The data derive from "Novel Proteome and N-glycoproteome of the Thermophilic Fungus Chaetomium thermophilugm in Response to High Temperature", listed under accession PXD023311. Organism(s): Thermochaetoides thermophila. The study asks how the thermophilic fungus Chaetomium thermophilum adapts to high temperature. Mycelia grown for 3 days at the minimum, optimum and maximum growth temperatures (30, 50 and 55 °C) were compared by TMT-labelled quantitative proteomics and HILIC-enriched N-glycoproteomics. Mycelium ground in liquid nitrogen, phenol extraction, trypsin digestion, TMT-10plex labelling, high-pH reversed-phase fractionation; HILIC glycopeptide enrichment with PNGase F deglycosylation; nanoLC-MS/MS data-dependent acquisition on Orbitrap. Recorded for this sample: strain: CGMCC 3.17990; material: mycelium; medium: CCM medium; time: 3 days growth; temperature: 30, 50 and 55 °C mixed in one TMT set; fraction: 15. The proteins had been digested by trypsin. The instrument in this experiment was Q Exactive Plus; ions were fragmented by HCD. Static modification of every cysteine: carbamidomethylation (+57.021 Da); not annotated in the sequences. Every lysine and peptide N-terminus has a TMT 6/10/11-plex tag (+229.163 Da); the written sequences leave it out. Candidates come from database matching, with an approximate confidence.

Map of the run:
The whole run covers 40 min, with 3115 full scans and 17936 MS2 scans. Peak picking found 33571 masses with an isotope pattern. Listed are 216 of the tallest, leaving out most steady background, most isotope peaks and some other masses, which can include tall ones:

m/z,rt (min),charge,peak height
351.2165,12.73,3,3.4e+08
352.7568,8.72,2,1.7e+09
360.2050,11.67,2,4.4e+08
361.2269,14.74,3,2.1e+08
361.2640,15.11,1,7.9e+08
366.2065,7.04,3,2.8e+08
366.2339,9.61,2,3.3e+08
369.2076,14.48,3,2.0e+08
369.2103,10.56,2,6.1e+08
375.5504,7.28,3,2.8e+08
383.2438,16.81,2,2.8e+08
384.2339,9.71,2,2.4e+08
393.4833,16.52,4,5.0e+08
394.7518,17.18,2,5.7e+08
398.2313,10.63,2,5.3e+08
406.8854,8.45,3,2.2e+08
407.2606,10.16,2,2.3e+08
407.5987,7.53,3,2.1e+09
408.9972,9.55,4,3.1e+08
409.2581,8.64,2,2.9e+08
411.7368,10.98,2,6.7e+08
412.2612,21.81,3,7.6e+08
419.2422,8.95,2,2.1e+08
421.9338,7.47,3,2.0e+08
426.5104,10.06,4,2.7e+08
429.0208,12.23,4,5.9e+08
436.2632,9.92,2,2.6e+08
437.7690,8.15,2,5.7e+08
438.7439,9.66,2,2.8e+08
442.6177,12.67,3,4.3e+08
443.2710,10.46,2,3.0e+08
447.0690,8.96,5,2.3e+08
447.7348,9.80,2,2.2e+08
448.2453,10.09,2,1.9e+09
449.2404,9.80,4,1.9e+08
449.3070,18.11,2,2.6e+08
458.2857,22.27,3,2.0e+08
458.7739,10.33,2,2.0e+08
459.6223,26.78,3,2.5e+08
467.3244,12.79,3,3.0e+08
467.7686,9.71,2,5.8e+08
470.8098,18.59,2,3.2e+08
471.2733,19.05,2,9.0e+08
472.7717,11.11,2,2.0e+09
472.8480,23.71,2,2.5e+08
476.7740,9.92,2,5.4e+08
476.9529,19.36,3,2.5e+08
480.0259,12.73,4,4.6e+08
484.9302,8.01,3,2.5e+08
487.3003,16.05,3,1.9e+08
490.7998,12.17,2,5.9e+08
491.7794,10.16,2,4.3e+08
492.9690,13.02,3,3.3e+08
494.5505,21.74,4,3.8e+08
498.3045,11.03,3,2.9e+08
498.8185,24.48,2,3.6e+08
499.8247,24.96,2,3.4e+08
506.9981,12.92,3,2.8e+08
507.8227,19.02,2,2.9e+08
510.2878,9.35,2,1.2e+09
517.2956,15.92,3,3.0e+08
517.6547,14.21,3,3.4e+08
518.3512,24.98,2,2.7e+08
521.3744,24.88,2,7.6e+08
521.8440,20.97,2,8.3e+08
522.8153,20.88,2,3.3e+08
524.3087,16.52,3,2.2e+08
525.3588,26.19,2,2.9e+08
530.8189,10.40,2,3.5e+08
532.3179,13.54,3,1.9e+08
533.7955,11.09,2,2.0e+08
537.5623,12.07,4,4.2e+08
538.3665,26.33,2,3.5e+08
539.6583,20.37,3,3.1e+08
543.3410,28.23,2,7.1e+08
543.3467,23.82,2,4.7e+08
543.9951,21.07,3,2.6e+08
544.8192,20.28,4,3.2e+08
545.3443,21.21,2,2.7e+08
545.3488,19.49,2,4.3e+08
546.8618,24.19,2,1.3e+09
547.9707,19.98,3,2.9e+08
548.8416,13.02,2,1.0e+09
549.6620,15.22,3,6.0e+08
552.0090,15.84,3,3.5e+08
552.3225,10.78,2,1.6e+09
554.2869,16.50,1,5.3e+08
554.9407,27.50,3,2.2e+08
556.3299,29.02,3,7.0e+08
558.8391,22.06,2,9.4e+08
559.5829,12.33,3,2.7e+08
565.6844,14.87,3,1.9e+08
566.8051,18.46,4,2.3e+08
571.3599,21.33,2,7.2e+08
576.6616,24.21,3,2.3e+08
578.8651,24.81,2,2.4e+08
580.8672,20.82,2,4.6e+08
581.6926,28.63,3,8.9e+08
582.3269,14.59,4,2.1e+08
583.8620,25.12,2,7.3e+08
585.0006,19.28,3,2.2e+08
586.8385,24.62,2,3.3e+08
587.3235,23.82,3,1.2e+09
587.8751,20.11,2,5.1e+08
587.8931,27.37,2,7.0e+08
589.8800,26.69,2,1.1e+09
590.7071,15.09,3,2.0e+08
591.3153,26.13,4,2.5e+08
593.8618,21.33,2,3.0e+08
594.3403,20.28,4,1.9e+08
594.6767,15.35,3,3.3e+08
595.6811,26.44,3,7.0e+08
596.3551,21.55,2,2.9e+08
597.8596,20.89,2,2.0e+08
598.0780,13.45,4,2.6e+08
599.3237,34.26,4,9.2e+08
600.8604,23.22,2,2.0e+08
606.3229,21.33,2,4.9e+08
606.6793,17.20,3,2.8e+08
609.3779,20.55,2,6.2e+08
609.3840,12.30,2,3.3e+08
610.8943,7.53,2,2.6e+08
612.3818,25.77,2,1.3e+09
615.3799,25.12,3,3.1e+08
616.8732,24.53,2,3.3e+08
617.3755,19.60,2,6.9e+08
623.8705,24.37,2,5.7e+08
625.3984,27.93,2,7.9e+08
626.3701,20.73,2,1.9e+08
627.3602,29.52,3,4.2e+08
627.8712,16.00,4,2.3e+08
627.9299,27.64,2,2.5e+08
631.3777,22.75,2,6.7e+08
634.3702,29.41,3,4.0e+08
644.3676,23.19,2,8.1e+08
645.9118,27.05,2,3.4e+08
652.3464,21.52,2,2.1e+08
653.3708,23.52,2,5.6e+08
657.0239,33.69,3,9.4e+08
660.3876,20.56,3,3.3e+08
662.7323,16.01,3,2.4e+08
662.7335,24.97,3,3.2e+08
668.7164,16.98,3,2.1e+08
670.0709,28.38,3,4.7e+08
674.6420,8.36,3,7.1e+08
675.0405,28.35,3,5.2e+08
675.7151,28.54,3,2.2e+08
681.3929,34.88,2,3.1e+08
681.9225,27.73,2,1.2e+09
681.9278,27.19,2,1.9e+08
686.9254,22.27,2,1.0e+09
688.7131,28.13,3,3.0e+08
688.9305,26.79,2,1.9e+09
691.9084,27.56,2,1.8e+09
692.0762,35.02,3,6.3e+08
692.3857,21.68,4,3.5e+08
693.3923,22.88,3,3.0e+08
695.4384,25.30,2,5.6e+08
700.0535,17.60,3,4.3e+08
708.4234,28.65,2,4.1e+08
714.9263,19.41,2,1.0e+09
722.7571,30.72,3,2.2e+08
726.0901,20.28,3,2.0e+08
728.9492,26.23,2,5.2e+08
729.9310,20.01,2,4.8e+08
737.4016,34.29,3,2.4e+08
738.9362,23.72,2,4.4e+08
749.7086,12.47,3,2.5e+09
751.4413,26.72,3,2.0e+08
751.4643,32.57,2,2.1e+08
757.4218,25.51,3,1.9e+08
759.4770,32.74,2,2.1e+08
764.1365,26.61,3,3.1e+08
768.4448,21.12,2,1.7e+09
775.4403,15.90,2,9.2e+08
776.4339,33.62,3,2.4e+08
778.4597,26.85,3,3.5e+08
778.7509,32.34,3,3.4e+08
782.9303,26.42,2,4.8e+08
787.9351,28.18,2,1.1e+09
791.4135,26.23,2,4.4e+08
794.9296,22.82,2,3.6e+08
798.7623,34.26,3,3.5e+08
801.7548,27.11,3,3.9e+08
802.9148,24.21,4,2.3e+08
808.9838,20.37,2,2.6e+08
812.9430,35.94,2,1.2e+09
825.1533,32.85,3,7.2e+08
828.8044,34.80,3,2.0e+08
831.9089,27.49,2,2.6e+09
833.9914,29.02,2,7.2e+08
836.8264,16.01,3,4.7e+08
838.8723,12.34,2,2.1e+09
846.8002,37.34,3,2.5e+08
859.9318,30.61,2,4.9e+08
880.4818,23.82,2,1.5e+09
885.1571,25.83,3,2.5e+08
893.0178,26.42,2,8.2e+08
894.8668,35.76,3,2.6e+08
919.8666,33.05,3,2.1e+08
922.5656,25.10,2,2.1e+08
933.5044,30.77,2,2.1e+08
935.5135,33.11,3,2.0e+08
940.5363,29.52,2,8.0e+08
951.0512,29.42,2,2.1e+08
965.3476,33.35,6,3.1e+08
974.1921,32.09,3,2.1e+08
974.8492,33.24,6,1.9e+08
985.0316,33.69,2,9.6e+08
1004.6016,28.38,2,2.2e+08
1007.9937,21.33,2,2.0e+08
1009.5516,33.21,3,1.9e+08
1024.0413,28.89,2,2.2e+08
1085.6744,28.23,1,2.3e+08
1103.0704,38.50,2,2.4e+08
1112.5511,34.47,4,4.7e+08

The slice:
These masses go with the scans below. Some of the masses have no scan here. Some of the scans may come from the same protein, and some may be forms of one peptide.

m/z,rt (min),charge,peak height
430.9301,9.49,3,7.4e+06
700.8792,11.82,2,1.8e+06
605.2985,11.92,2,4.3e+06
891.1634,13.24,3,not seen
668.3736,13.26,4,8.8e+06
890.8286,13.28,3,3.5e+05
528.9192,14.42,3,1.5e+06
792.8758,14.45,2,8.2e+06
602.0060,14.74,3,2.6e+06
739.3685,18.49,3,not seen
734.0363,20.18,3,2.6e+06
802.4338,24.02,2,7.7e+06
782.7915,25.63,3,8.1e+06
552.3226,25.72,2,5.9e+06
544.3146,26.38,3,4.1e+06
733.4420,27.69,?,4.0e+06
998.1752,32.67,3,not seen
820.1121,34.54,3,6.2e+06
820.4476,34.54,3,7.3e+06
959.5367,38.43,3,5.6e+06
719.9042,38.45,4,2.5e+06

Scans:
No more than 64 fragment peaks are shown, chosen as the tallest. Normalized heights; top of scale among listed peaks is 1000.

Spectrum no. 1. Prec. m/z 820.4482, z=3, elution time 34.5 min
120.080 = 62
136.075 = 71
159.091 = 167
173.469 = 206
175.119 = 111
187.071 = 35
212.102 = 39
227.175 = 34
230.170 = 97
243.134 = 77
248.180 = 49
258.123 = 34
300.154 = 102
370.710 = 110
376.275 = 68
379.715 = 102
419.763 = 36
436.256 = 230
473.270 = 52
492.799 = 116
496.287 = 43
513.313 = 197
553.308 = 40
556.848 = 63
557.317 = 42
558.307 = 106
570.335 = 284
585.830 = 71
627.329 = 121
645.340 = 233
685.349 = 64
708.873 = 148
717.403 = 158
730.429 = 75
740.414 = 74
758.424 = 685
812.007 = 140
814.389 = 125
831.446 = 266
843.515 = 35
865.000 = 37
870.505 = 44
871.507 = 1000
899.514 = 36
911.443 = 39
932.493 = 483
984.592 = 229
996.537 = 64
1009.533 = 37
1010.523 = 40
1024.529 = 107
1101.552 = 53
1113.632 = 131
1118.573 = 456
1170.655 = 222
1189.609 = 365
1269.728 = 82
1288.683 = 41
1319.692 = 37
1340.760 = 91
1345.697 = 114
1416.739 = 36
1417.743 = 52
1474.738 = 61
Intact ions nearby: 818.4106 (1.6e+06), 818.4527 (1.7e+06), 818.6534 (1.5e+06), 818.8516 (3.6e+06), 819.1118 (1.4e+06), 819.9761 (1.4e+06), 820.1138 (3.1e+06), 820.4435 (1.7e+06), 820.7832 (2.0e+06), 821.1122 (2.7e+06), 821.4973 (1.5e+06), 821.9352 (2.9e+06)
Best candidate: EAQSLLIEGVAWTNFGPQLR isolated at M+1, probability 0.99
Protein: GB1/RHD3-type G domain-containing protein (SEY1, G0RYQ1, Chaetomium thermophilum)
Ion assignments: 120.08 -> immonium F, 159.09 -> immonium W, 175.12 -> y1, 187.07 -> EG internal, 227.18 -> LL internal, 230.17 -> intact tag, 243.13 -> IE internal, 258.12 -> AW internal, 300.15 -> IEG internal, 496.29 -> y4-NH3, 513.31 -> y4, 553.31 -> y5-NH3, 558.31 -> b3, 570.34 -> y5, 627.33 -> b4-H2O, 645.34 -> b4, 717.40 -> y6, 730.43 -> a5, 740.41 -> b5-H2O, 758.42 -> b5, 831.45 -> y7, 843.52 -> a6, 871.51 -> b6, 932.49 -> y8, 984.59 -> b7, 1101.55 -> y9-NH3, 1113.63 -> b8, 1118.57 -> y9, 1170.66 -> b9, 1189.61 -> y10, 1269.73 -> b10, 1288.68 -> y11, 1340.76 -> b11, 1345.70 -> y12, 1474.74 -> y13

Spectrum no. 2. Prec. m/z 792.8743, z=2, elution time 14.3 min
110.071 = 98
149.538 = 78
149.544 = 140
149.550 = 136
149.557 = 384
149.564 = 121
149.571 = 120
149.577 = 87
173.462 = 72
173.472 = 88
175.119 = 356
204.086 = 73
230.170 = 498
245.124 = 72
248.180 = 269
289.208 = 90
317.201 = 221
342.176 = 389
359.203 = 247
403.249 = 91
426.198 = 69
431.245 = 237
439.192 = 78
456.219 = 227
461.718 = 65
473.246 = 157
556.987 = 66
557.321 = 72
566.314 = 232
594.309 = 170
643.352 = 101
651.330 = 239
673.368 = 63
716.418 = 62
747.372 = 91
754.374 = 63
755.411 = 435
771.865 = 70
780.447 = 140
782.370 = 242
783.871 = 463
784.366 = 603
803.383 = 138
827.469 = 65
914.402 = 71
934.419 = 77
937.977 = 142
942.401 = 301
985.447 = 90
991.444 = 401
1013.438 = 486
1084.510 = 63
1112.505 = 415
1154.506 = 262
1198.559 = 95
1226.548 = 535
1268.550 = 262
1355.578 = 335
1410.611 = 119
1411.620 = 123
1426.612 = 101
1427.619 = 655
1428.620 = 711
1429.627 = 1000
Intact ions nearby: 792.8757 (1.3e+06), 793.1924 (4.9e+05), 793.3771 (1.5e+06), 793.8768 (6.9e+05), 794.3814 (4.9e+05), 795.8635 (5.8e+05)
Best candidate: SNYGMCAVNPSR, probability 0.99
Protein: Fatty acid synthase subunit beta (CTHT_0037750, G0S867, Chaetomium thermophilum)
Ion assignments: 175.12 -> y1, 230.17 -> intact tag, 245.12 -> y2-NH3, 289.21 -> a1, 317.20 -> b1, 342.18 -> y3-NH3, 359.20 -> y3, 403.25 -> a2, 431.25 -> b2, 456.22 -> y4-NH3, 473.25 -> y4, 566.31 -> a3, 594.31 -> b3, 643.35 -> y6, 651.33 -> b4, 754.37 -> a5, 782.37 -> b5, 783.87 -> parent-H2O 2+, 784.37 -> parent-NH3 2+, 803.38 -> y7, 914.40 -> a6, 934.42 -> y8, 942.40 -> b6, 985.45 -> a7, 991.44 -> y9, 1013.44 -> b7, 1084.51 -> a8, 1112.51 -> b8, 1154.51 -> y10, 1198.56 -> a9, 1226.55 -> b9, 1268.55 -> y11

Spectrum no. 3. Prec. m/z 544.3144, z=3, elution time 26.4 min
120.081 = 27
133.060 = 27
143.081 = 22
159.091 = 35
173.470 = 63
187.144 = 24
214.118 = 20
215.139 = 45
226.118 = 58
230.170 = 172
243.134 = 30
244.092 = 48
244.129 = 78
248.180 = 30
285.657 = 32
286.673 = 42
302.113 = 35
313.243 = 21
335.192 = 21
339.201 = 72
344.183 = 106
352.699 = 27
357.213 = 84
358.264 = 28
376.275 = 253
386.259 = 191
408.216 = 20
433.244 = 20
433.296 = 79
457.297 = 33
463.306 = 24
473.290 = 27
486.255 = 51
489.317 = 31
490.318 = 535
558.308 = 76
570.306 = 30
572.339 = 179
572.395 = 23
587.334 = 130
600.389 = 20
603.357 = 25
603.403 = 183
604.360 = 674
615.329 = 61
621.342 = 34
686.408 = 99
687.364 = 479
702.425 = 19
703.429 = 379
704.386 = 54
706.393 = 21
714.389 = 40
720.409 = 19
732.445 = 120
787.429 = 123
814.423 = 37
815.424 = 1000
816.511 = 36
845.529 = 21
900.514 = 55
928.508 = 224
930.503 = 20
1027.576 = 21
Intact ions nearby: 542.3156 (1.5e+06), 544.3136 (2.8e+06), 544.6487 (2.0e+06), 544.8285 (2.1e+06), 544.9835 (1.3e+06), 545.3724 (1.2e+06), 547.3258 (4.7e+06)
Best candidate: GVWDQIVNNK, probability 0.99
Protein: GB1/RHD3-type G domain-containing protein (SEY1, G0RYQ1, Chaetomium thermophilum)
Ion assignments: 159.09 -> immonium W, 214.12 -> VN internal, 230.17 -> intact tag, 244.09 -> DQ internal, 302.11 -> WD internal, 358.26 -> a2, 376.28 -> y1, 386.26 -> b2, 473.29 -> y2-NH3, 490.32 -> y2, 572.34 -> b3, 587.33 -> y3-NH3, 604.36 -> y3, 686.41 -> y4-NH3, 687.36 -> b4, 703.43 -> y4, 787.43 -> a5, 815.42 -> b5, 816.51 -> y5, 900.51 -> a6, 928.51 -> b6, 1027.58 -> b7

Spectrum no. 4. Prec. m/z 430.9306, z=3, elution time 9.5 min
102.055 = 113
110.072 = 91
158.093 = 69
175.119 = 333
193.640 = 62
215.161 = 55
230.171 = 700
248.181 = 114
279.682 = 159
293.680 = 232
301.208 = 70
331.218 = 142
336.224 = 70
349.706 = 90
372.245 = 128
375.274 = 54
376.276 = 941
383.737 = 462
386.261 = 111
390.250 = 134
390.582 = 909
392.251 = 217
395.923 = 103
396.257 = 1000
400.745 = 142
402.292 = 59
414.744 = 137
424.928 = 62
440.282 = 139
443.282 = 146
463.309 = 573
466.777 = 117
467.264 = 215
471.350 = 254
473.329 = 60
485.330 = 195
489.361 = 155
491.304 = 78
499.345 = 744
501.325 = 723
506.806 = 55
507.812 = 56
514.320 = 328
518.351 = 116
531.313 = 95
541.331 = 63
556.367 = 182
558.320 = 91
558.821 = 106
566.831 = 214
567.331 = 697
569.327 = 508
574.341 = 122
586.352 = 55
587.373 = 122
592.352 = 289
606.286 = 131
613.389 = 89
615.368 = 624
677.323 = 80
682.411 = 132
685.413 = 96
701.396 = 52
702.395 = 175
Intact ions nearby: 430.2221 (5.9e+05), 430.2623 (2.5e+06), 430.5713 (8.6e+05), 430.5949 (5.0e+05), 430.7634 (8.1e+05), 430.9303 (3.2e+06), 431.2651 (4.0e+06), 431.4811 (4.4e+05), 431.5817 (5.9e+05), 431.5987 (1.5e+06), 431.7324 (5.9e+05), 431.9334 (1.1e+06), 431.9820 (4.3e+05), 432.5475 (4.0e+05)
Best candidate: RAELESK, probability 0.70; or other, probability 0.30
Protein: GB1/RHD3-type G domain-containing protein (SEY1, G0RYQ1, Chaetomium thermophilum), if the peptide is right
Ion assignments: 102.06 -> immonium E, 193.64 -> b1 2+, 230.17 -> intact tag, 293.68 -> b3 2+, 376.28 -> y1, 414.74 -> b5 2+, 424.93 -> parent-H2O 3+, 440.28 -> b2-NH3, 463.31 -> y2, 569.33 -> b3-NH3, 574.34 -> y3-H2O, 586.35 -> b3, 592.35 -> y3, 682.41 -> b4-NH3
Further peaks fit a co-eluting peptide: AAAAVAGSASER/3 at m/z 430.57, with 175.12 -> y1, 372.25 -> b2, 443.28 -> b3, 514.32 -> b4, 606.29 -> y6, 613.39 -> b5, 677.32 -> y7

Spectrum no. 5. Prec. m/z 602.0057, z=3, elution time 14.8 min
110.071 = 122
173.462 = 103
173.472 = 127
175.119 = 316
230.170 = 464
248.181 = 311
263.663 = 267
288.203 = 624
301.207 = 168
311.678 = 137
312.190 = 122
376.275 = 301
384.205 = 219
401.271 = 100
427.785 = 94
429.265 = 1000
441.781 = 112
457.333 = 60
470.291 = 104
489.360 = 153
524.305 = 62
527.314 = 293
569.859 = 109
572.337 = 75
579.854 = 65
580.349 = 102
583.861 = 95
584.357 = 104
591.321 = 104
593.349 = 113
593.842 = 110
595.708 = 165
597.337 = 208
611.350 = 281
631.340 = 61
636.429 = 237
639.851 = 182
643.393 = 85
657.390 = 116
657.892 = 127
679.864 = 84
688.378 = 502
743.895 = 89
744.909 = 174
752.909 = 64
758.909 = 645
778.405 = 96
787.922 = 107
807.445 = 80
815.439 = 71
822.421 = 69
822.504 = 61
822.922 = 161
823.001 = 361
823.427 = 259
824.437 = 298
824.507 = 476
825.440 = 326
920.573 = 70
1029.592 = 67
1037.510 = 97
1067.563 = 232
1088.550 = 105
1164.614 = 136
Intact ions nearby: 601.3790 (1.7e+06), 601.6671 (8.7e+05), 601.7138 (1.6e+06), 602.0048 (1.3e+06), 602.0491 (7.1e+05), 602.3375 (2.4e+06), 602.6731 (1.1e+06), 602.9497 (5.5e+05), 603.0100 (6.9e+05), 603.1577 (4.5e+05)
Best candidate: AQPPPPYGRPPELR, probability 0.99
Protein: Uncharacterized protein (CTHT_0000870, G0RYX0, Chaetomium thermophilum)
Ion assignments: 175.12 -> y1, 230.17 -> intact tag, 288.20 -> y2, 301.21 -> b1, 401.27 -> a2, 429.27 -> b2, 591.32 -> y10 2+, 597.34 -> b9 2+, 611.35 -> y5, 631.34 -> y11-NH3 2+, 639.85 -> y11 2+, 679.86 -> y12-NH3 2+, 688.38 -> y12 2+, 743.90 -> y13-NH3 2+, 758.91 -> b12 2+, 807.45 -> y7-NH3, 1067.56 -> y9-NH3, 1164.61 -> y10-NH3

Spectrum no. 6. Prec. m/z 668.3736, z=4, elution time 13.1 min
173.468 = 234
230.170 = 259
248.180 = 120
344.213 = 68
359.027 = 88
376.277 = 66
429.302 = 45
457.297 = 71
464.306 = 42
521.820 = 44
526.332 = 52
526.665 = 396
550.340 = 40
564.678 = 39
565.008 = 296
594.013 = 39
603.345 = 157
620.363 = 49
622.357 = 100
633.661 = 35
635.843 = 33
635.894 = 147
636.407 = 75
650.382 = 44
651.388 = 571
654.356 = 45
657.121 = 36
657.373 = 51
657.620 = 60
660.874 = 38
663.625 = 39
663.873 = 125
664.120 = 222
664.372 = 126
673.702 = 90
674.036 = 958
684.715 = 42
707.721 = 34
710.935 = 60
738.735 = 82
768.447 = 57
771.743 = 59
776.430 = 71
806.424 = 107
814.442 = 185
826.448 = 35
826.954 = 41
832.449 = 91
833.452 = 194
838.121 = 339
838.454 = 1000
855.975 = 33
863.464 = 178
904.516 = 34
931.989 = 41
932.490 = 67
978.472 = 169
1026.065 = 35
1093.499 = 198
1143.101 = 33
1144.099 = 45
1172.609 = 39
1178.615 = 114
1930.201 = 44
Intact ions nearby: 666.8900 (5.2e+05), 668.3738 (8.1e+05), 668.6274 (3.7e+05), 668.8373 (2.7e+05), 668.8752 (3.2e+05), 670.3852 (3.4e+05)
Best candidate: NIYGEGDDKKPDTSSK, probability 0.99
Protein: Transcription initiation factor TFIID subunit-like protein (CTHT_0068280, G0SH10, Chaetomium thermophilum)
Ion assignments: 230.17 -> intact tag, 344.21 -> b1, 376.28 -> y1, 429.30 -> a2, 457.30 -> b2, 526.67 -> y8 3+, 550.34 -> y3, 565.01 -> y9 3+, 603.35 -> b10 3+, 620.36 -> b3, 622.36 -> y11 3+, 651.39 -> y4, 663.87 -> parent-H2O 4+, 664.12 -> parent-NH3 4+, 664.37 -> parent-NH3 4+ isotope, 674.04 -> b12 3+, 707.72 -> b13 3+, 738.74 -> y14 3+, 776.43 -> y15 3+, 806.42 -> b5, 863.46 -> y6, 904.52 -> b10 2+, 978.47 -> b7, 1026.07 -> y13 2+, 1093.50 -> b8

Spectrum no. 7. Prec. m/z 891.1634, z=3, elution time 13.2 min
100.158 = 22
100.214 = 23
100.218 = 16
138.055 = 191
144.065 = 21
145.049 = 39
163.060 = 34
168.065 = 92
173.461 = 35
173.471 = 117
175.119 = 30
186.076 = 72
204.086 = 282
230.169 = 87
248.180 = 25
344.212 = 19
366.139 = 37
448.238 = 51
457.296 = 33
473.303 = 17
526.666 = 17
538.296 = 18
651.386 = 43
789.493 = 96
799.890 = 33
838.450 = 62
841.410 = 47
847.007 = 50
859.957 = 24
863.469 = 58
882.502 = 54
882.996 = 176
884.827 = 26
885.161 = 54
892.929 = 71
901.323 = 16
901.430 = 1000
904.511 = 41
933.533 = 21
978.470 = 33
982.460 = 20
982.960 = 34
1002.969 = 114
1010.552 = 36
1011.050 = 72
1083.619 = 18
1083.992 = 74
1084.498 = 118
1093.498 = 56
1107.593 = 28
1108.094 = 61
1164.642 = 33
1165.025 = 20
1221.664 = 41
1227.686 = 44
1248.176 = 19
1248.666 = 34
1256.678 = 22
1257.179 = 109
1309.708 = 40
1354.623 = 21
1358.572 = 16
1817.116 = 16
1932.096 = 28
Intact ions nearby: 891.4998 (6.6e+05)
Best candidate: NIYGEGDDKKPDTSSK isolated at M+1, probability 0.85; or other, probability 0.15
Protein: Transcription initiation factor TFIID subunit-like protein (CTHT_0068280, G0SH10, Chaetomium thermophilum)
Ion assignments: 230.17 -> intact tag, 344.21 -> b1, 457.30 -> b2, 651.39 -> y4, 789.49 -> y8 2+, 847.01 -> y9 2+, 863.47 -> y6, 884.83 -> parent-H2O 3+, 885.16 -> parent-NH3 3+, 904.51 -> b10 2+, 978.47 -> b7, 1010.55 -> b12 2+, 1011.05 -> b12 2+ isotope, 1093.50 -> b8, 1107.59 -> y14 2+, 1108.09 -> y14 2+ isotope

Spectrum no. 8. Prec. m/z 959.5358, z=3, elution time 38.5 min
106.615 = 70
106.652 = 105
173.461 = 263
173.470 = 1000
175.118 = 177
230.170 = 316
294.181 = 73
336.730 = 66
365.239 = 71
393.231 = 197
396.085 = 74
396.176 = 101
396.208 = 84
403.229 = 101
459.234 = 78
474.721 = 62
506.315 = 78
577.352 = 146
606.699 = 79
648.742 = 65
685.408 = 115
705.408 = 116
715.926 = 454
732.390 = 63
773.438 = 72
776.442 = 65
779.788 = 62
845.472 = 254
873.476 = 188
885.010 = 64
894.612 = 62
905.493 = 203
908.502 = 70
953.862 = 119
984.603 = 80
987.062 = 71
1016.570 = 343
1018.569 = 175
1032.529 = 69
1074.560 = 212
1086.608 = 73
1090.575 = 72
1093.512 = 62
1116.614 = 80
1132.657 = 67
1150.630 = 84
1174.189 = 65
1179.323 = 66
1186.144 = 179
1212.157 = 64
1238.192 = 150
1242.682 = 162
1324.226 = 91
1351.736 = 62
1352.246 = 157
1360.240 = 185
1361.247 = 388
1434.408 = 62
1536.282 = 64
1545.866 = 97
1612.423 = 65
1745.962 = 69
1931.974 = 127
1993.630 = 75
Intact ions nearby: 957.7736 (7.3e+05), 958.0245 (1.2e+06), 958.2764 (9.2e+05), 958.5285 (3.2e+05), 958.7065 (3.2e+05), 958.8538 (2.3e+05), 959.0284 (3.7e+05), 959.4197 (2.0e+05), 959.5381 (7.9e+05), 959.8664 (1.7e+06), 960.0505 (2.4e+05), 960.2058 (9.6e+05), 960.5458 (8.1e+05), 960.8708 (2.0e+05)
Best candidate: YLAGAAELIAEDLKDISIEVER, probability 0.99
Protein: Fatty acid synthase subunit beta (CTHT_0037750, G0S867, Chaetomium thermophilum)
Ion assignments: 175.12 -> y1, 230.17 -> intact tag, 365.24 -> a1, 393.23 -> b1, 403.23 -> y3, 506.32 -> b2, 577.35 -> b3, 705.41 -> b5, 715.93 -> y10 2+, 732.39 -> y6, 773.44 -> y11 2+, 776.44 -> b6, 845.47 -> y7, 873.48 -> y13 2+, 905.49 -> b7, 953.86 -> parent-NH3 3+, 1016.57 -> b15 2+, 1018.57 -> b8, 1086.61 -> y17 2+, 1116.61 -> b17 2+, 1150.63 -> y19 2+, 1186.14 -> y20 2+, 1242.68 -> y21 2+, 1351.74 -> b21 2+, 1352.25 -> b21 2+ isotope, 1545.87 -> y11, 1745.96 -> y13

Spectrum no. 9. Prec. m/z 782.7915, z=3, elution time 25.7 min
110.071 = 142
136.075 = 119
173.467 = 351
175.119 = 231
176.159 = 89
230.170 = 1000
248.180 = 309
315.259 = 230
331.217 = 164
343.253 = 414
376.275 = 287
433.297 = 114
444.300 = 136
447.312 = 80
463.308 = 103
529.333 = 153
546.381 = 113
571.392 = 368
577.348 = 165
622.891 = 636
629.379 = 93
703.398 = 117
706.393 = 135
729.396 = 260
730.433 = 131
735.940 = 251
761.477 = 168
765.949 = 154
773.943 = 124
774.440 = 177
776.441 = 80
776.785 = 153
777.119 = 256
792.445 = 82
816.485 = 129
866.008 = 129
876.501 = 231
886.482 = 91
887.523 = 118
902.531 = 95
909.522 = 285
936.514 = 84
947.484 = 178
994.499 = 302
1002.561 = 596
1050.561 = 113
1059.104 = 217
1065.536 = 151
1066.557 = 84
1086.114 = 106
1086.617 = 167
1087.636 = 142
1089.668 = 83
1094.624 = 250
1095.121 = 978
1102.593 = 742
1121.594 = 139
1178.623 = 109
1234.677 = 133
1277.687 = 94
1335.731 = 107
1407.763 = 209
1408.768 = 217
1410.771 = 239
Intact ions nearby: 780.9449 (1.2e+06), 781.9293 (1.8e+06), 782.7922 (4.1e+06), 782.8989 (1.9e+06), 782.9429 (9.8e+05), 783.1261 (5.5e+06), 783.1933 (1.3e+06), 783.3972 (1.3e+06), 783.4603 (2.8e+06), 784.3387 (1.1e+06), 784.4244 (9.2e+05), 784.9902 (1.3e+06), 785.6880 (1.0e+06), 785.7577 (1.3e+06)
Best candidate: IWSSIAKPEGLENSK, probability 0.99
Protein: GB1/RHD3-type G domain-containing protein (SEY1, G0RYQ1, Chaetomium thermophilum)
Ion assignments: 230.17 -> intact tag, 315.26 -> a1, 343.25 -> b1, 376.28 -> y1, 463.31 -> y2, 529.33 -> b2, 577.35 -> y3, 622.89 -> b7 2+, 703.40 -> b4, 706.39 -> y4, 730.43 -> y9 2+, 735.94 -> b9 2+, 765.95 -> y10 2+, 776.79 -> parent-H2O 3+, 777.12 -> parent-NH3 3+, 816.49 -> b5, 866.01 -> y12 2+, 876.50 -> y6, 887.52 -> b6, 909.52 -> y13 2+, 1002.56 -> y14 2+, 1102.59 -> y8

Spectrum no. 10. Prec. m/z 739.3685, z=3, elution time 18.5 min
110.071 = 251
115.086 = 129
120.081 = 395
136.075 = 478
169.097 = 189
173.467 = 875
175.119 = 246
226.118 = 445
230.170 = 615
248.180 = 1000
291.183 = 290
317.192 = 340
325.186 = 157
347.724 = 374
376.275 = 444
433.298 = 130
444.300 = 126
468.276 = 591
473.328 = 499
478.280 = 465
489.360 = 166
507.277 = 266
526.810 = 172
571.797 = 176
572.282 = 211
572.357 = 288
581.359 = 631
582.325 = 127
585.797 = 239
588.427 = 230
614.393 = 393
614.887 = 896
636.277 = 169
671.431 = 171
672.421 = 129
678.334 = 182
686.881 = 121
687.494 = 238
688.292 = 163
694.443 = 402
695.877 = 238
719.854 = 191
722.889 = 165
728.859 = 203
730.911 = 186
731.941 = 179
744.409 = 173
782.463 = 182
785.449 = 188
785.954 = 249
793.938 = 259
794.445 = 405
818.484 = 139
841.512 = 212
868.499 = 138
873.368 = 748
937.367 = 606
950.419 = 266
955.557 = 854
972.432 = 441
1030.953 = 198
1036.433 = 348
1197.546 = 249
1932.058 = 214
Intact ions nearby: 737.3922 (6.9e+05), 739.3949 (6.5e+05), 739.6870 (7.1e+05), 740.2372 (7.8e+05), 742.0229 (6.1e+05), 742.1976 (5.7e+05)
Best candidate: THILFNPQVGEDGQEM[Oxidation]R, probability 0.99
Protein: Putative iron-sulfur protein (CTHT_0071210, G0SFK9, Chaetomium thermophilum)
Ion assignments: 110.07 -> immonium H, 120.08 -> immonium F, 175.12 -> y1, 230.17 -> intact tag, 291.18 -> b3 2+, 325.19 -> PQV internal, 347.72 -> b4 2+, 468.28 -> b2, 478.28 -> b6 2+, 526.81 -> b7 2+, 581.36 -> b3, 582.33 -> b8-NH3 2+, 636.28 -> y5, 688.29 -> y12 2+, 694.44 -> b4, 841.51 -> b5, 873.37 -> y8-CH4SO, 937.37 -> y8, 955.56 -> b6, 972.43 -> y9-CH4SO, 1036.43 -> y9, 1197.55 -> y11-CH4SO

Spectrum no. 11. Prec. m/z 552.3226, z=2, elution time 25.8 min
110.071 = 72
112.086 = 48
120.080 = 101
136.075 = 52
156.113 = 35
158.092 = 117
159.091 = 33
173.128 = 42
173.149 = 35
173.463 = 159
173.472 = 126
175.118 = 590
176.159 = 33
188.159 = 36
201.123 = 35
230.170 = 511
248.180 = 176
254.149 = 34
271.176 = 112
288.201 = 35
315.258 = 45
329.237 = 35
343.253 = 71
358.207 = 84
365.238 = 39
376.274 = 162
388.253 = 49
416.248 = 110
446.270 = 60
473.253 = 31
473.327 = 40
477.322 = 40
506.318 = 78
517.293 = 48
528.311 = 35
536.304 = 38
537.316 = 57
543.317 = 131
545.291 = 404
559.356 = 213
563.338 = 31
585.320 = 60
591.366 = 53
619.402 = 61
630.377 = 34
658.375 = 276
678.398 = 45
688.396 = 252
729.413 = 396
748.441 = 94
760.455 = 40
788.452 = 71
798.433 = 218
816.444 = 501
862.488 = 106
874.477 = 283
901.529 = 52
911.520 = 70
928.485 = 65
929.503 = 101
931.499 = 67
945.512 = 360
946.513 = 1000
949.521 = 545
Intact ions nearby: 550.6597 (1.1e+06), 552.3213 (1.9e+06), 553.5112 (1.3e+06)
Best candidate: WEIASLR, probability 0.99
Protein: Ubiquitin-like modifier-activating enzyme ATG7 (CTHT_0052280, G0SDM2, Chaetomium thermophilum)
Ion assignments: 112.09 -> immonium R-NH3, 158.09 -> y1-NH3, 159.09 -> immonium W, 173.13 -> SL-CO internal, 175.12 -> y1, 201.12 -> SL internal, 230.17 -> intact tag, 271.18 -> y2-NH3, 288.20 -> y2, 358.21 -> y3-NH3, 388.25 -> a1, 416.25 -> b1, 446.27 -> y4, 517.29 -> a2, 543.32 -> parent-H2O 2+, 545.29 -> b2, 559.36 -> y5, 630.38 -> a3, 658.38 -> b3, 688.40 -> y6, 729.41 -> b4, 788.45 -> a5, 798.43 -> b5-H2O, 816.44 -> b5, 911.52 -> b6-H2O

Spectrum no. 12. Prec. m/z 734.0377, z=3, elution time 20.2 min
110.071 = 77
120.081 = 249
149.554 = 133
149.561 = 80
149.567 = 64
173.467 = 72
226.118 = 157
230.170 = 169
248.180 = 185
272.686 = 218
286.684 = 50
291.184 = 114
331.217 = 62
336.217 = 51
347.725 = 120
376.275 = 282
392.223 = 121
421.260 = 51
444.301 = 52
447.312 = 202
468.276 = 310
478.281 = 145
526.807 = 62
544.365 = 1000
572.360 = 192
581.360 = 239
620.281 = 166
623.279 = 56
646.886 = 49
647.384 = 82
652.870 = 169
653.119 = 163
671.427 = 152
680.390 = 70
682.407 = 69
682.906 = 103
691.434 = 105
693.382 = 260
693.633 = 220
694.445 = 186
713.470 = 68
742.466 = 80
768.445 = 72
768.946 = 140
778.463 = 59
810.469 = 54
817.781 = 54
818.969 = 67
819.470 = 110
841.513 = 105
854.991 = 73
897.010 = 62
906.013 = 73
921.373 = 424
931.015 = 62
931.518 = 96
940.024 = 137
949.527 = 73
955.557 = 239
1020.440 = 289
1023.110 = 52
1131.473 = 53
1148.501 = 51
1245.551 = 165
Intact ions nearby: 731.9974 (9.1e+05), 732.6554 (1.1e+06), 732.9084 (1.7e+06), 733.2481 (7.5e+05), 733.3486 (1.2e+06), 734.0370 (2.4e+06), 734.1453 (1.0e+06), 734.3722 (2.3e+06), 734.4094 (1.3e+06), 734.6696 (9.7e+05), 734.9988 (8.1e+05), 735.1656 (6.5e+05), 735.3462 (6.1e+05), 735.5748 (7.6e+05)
Against scan 10, this peptide measures about 15.99 Da lighter. Shared peaks include that scan's b3, b3 2+, b4, b4 2+, b5, b6, b6 2+ and b7 2+. Moved by the same mass: that scan's y5 to 620.28, y8 to 921.37, y9 to 1020.44.
Best candidate: THILFNPQVGEDGQEMR, probability 0.99
Protein: Putative iron-sulfur protein (CTHT_0071210, G0SFK9, Chaetomium thermophilum)
Ion assignments: 110.07 -> immonium H, 120.08 -> immonium F, 230.17 -> intact tag, 291.18 -> b3 2+, 331.22 -> b1, 347.73 -> b4 2+, 421.26 -> b5 2+, 468.28 -> b2, 478.28 -> b6 2+, 526.81 -> b7 2+, 581.36 -> b3, 620.28 -> y5, 623.28 -> y11 2+, 694.45 -> b4, 841.51 -> b5, 921.37 -> y8, 955.56 -> b6, 1020.44 -> y9, 1131.47 -> y10-NH3, 1148.50 -> y10, 1245.55 -> y11

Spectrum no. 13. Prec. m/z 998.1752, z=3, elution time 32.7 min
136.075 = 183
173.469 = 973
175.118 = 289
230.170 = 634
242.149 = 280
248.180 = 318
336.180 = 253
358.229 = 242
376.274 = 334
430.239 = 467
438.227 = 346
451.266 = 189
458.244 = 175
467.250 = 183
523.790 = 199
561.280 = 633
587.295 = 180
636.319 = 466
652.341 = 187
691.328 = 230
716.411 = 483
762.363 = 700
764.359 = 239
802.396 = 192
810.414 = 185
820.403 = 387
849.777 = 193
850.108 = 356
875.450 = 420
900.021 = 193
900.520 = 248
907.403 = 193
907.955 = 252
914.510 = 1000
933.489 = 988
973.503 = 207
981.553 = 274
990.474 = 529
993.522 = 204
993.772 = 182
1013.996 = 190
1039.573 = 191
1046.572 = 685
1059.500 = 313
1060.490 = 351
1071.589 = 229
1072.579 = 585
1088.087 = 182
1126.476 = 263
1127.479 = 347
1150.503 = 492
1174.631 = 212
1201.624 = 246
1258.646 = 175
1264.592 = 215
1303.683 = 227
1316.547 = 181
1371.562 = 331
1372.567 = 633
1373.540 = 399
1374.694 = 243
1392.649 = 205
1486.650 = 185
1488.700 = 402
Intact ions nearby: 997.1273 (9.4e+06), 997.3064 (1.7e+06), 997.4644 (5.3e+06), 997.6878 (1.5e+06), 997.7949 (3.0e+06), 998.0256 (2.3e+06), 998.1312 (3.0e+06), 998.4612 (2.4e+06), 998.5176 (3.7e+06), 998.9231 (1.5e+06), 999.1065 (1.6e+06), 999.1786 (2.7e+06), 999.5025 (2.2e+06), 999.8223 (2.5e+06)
Best candidate: TSMSPSLLQEAIDNGEGTPTPM[Oxidation]LSIR isolated at M+2, probability 0.85; or other, probability 0.15
Protein: Fatty acid synthase subunit beta (CTHT_0037750, G0S867, Chaetomium thermophilum)
Ion assignments: 175.12 -> y1, 230.17 -> intact tag, 636.32 -> b4, 802.40 -> b6-H2O, 820.40 -> b6, 933.49 -> b7, 1046.57 -> b8, 1174.63 -> b9, 1303.68 -> b10

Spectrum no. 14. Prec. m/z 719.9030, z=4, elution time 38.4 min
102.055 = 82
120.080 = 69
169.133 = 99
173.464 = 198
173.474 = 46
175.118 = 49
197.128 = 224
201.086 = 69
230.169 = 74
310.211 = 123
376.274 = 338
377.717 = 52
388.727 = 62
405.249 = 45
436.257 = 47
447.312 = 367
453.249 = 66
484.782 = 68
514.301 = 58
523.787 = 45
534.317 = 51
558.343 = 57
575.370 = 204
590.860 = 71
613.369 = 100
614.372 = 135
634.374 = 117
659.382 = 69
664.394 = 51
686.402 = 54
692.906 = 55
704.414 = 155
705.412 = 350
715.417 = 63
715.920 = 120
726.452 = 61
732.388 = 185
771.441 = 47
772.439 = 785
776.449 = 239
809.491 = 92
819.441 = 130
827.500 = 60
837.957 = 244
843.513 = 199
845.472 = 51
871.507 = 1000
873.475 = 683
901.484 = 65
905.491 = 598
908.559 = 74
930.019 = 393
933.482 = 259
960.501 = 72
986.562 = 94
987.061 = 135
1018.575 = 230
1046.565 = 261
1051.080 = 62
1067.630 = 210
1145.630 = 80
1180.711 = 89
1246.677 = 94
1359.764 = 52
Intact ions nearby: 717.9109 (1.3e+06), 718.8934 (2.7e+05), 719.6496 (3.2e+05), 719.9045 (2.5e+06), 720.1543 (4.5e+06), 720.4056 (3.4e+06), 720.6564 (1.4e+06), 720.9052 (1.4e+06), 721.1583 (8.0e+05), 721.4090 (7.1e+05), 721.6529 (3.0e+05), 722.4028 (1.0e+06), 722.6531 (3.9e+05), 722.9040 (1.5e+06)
The same neutral mass as scan 8, in a different charge state and at about the same time. The peaks in common include scan 8's b6, b7, b8, y1, y6, y7, y10 2+ and y13 2+.
Best candidate: YLAGAAELIAEDLKDISIEVER, probability 0.99
Protein: Fatty acid synthase subunit beta (CTHT_0037750, G0S867, Chaetomium thermophilum)
Ion assignments: 102.06 -> immonium E, 175.12 -> y1, 230.17 -> intact tag, 634.37 -> b4, 659.38 -> y9 2+, 705.41 -> b5, 715.42 -> EDLK internal, 715.92 -> y10 2+, 732.39 -> y6, 776.45 -> b6, 837.96 -> y12 2+, 845.47 -> y7, 873.48 -> y13 2+, 905.49 -> b7, 930.02 -> y14 2+, 960.50 -> y8, 986.56 -> y15 2+, 987.06 -> y15 2+ isotope, 1018.58 -> b8, 1051.08 -> y16 2+

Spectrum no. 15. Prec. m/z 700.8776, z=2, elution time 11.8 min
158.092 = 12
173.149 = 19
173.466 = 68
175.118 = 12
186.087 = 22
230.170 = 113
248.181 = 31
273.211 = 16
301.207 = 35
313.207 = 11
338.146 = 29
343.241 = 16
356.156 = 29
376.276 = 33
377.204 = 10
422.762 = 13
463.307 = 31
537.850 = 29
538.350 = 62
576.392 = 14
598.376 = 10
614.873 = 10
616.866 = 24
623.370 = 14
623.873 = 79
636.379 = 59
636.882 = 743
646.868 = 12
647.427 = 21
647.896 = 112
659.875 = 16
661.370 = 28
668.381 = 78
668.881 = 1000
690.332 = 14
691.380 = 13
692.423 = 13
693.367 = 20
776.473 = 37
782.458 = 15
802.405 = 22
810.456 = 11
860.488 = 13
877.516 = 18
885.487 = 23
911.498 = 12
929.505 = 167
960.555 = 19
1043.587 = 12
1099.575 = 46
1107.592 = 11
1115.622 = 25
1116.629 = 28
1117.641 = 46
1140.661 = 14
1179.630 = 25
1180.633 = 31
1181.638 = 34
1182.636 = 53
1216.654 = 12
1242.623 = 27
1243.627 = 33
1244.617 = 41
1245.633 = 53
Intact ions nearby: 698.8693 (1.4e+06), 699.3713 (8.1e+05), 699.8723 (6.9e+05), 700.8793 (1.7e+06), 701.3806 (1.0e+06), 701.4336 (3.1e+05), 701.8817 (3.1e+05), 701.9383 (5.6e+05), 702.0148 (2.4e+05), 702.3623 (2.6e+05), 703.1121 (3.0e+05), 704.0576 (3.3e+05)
Best candidate: M[Oxidation]M[Oxidation]TEAISK, probability 0.90
Protein: Fatty acid synthase subunit beta (CTHT_0037750, G0S867, Chaetomium thermophilum)
Ion assignments: 230.17 -> intact tag, 376.28 -> y1, 377.20 -> b1, 463.31 -> y2, 576.39 -> y3, 647.43 -> y4, 668.88 -> parent-CH4SO 2+, 690.33 -> b4-CH4SO, 776.47 -> y5, 860.49 -> y6-NH3, 877.52 -> y6, 960.56 -> y7-CH4SO

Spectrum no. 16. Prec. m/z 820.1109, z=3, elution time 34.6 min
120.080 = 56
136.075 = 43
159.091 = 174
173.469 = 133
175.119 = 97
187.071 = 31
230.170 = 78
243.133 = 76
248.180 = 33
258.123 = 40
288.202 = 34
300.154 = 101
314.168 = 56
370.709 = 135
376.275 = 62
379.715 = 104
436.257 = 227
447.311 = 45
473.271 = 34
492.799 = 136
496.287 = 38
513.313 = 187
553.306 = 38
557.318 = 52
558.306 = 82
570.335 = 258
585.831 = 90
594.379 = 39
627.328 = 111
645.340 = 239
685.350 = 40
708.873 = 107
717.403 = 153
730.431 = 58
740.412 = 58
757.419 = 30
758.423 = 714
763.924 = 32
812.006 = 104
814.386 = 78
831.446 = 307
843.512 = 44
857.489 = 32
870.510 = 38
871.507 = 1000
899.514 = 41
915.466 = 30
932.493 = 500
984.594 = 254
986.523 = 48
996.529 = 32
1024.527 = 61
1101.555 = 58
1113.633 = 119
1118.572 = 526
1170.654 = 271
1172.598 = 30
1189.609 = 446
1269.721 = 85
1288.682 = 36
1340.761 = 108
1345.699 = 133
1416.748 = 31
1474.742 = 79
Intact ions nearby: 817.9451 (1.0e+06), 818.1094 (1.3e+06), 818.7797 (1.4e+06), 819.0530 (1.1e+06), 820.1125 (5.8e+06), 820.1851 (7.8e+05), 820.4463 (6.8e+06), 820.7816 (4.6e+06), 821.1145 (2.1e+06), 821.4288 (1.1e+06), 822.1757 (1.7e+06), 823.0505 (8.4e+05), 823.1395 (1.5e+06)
Best candidate: EAQSLLIEGVAWTNFGPQLR, probability 0.99
Protein: GB1/RHD3-type G domain-containing protein (SEY1, G0RYQ1, Chaetomium thermophilum)
Ion assignments: 120.08 -> immonium F, 159.09 -> immonium W, 175.12 -> y1, 187.07 -> EG internal, 230.17 -> intact tag, 243.13 -> IE internal, 258.12 -> AW internal, 288.20 -> y2, 300.15 -> IEG internal, 496.29 -> y4-NH3, 513.31 -> y4, 553.31 -> y5-NH3, 558.31 -> b3, 570.34 -> y5, 627.33 -> b4-H2O, 645.34 -> b4, 717.40 -> y6, 730.43 -> a5, 740.41 -> b5-H2O, 758.42 -> b5, 831.45 -> y7, 843.51 -> a6, 871.51 -> b6, 915.47 -> y8-NH3, 932.49 -> y8, 984.59 -> b7, 1101.56 -> y9-NH3, 1113.63 -> b8, 1118.57 -> y9, 1170.65 -> b9, 1189.61 -> y10, 1269.72 -> b10, 1288.68 -> y11, 1340.76 -> b11, 1345.70 -> y12, 1474.74 -> y13

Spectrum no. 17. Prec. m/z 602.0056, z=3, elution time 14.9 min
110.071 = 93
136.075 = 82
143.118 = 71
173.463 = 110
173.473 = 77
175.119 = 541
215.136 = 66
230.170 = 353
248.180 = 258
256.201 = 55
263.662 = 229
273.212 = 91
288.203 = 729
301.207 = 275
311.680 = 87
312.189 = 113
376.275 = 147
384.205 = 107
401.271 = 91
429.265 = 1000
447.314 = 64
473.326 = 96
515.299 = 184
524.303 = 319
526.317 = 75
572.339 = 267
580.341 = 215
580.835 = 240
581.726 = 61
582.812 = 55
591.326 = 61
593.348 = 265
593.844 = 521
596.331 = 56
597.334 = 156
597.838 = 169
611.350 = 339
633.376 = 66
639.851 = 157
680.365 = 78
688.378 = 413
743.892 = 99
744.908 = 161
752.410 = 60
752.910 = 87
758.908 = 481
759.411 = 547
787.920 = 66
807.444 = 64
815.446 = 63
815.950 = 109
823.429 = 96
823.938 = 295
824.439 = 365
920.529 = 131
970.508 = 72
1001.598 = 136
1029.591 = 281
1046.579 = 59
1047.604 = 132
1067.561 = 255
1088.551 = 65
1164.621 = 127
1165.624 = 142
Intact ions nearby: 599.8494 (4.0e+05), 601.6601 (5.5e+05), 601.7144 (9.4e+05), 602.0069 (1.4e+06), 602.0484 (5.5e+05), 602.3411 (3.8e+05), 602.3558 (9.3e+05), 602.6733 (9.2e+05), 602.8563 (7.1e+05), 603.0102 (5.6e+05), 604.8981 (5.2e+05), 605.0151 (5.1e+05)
The same precursor as scan 5 and at about the same time. Recurring here: that scan's b9 2+, b12 2+, y1, y2, y5, y10 2+, y11 2+ and y12 2+.
Best candidate: AQPPPPYGRPPELR, probability 0.99
Protein: Uncharacterized protein (CTHT_0000870, G0RYX0, Chaetomium thermophilum)
Ion assignments: 136.08 -> immonium Y, 175.12 -> y1, 230.17 -> intact tag, 273.21 -> a1, 288.20 -> y2, 301.21 -> b1, 401.27 -> a2, 429.27 -> b2, 526.32 -> b3, 582.81 -> y10-NH3 2+, 591.33 -> y10 2+, 596.33 -> parent-NH3 3+, 597.33 -> b9 2+, 597.84 -> b9 2+ isotope, 611.35 -> y5, 639.85 -> y11 2+, 688.38 -> y12 2+, 743.89 -> y13-NH3 2+, 752.41 -> y13 2+, 752.91 -> y13 2+ isotope, 758.91 -> b12 2+, 759.41 -> b12 2+ isotope, 807.44 -> y7-NH3, 815.45 -> b13 2+, 815.95 -> b13 2+ isotope, 970.51 -> y8-NH3, 1067.56 -> y9-NH3, 1164.62 -> y10-NH3, 1165.62 -> y10-NH3 isotope

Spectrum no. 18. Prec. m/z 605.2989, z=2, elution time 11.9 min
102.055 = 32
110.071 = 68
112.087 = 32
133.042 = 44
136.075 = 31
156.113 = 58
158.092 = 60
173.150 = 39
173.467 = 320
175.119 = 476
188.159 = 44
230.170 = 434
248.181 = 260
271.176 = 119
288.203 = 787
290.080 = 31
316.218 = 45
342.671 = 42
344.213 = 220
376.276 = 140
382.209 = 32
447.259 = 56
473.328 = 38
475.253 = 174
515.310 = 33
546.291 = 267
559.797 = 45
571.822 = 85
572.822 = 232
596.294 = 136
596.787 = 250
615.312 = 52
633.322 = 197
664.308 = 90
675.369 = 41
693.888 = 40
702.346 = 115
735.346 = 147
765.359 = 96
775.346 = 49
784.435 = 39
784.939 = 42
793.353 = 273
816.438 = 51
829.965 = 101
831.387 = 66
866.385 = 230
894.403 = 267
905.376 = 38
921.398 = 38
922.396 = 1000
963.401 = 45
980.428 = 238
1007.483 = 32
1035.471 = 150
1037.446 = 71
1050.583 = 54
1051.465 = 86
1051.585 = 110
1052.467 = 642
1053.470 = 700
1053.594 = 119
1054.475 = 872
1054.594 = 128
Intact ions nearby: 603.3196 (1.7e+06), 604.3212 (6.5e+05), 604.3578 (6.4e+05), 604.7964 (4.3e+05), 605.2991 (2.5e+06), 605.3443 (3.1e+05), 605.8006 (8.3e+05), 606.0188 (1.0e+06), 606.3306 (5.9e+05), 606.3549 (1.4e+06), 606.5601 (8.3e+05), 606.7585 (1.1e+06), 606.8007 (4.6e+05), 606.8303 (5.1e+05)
Best candidate: NMASCEIR, probability 0.99
Protein: Mitochondrial division protein 1 (CTHT_0034530, G0S6D5, Chaetomium thermophilum)
Ion assignments: 102.06 -> immonium E, 112.09 -> immonium R-NH3, 133.04 -> immonium C(cam), 158.09 -> y1-NH3, 175.12 -> y1, 230.17 -> intact tag, 271.18 -> y2-NH3, 288.20 -> y2, 290.08 -> CE internal, 316.22 -> a1, 344.21 -> b1, 447.26 -> a2, 475.25 -> b2, 546.29 -> b3, 596.29 -> parent-H2O 2+, 596.79 -> parent-NH3 2+, 615.31 -> b4-H2O, 633.32 -> b4, 664.31 -> y5, 735.35 -> y6, 765.36 -> a5, 775.35 -> b5-H2O, 793.35 -> b5, 866.39 -> y7, 894.40 -> a6, 905.38 -> b6-NH3, 922.40 -> b6, 1007.48 -> a7, 1035.47 -> b7

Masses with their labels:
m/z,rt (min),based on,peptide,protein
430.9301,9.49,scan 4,RAELESK (uncertain),"SEY1, if the peptide is right"
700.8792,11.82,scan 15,M[Oxidation]M[Oxidation]TEAISK,Fatty acid synthase subunit beta (G0S867)
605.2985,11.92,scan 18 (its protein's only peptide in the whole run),NMASCEIR,Mitochondrial division protein 1 (G0S6D5) (rests on one peptide)
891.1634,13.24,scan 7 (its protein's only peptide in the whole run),NIYGEGDDKKPDTSSK isolated at M+1,Transcription initiation factor TFIID subunit-like protein (G0SH10) (rests on one peptide)
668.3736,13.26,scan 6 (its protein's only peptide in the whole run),NIYGEGDDKKPDTSSK,Transcription initiation factor TFIID subunit-like protein (G0SH10) (rests on one peptide)
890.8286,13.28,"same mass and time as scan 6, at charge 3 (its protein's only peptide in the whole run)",NIYGEGDDKKPDTSSK,Transcription initiation factor TFIID subunit-like protein (G0SH10) (rests on one peptide)
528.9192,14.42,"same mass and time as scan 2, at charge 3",SNYGMCAVNPSR,Fatty acid synthase subunit beta (G0S867)
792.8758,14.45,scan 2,SNYGMCAVNPSR,Fatty acid synthase subunit beta (G0S867)
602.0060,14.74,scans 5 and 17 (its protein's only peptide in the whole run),AQPPPPYGRPPELR,Uncharacterized protein (G0RYX0) (rests on one peptide)
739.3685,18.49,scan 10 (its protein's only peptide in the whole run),THILFNPQVGEDGQEM[Oxidation]R,Putative iron-sulfur protein (G0SFK9) (rests on one peptide)
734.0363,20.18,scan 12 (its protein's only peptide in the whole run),THILFNPQVGEDGQEMR,Putative iron-sulfur protein (G0SFK9) (rests on one peptide)
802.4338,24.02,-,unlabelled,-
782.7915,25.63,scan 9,IWSSIAKPEGLENSK,SEY1
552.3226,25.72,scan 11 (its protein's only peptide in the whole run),WEIASLR,Ubiquitin-like modifier-activating enzyme ATG7 (G0SDM2) (rests on one peptide)
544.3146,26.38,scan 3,GVWDQIVNNK,SEY1
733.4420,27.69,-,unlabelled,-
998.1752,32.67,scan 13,TSMSPSLLQEAIDNGEGTPTPM[Oxidation]LSIR isolated at M+2,Fatty acid synthase subunit beta (G0S867)
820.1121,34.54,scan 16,EAQSLLIEGVAWTNFGPQLR,SEY1
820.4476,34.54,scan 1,EAQSLLIEGVAWTNFGPQLR isolated at M+1,SEY1
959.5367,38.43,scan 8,YLAGAAELIAEDLKDISIEVER,Fatty acid synthase subunit beta (G0S867)
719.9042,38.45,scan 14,YLAGAAELIAEDLKDISIEVER,Fatty acid synthase subunit beta (G0S867)

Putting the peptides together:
- Scans 1, 3, 9 and 16: 3 peptides of GB1/RHD3-type G domain-containing protein (SEY1, G0RYQ1, Chaetomium thermophilum). These scans cover residues 215-229, 298-307 and 459-478 of its 859 residues. Scan 4 may belong here too.
- Scans 2, 8, 13, 14 and 15: 4 peptides of Fatty acid synthase subunit beta (CTHT_0037750, G0S867, Chaetomium thermophilum). These scans cover residues 329-354, 443-464, 641-648 and 1882-1893 of its 2122 residues.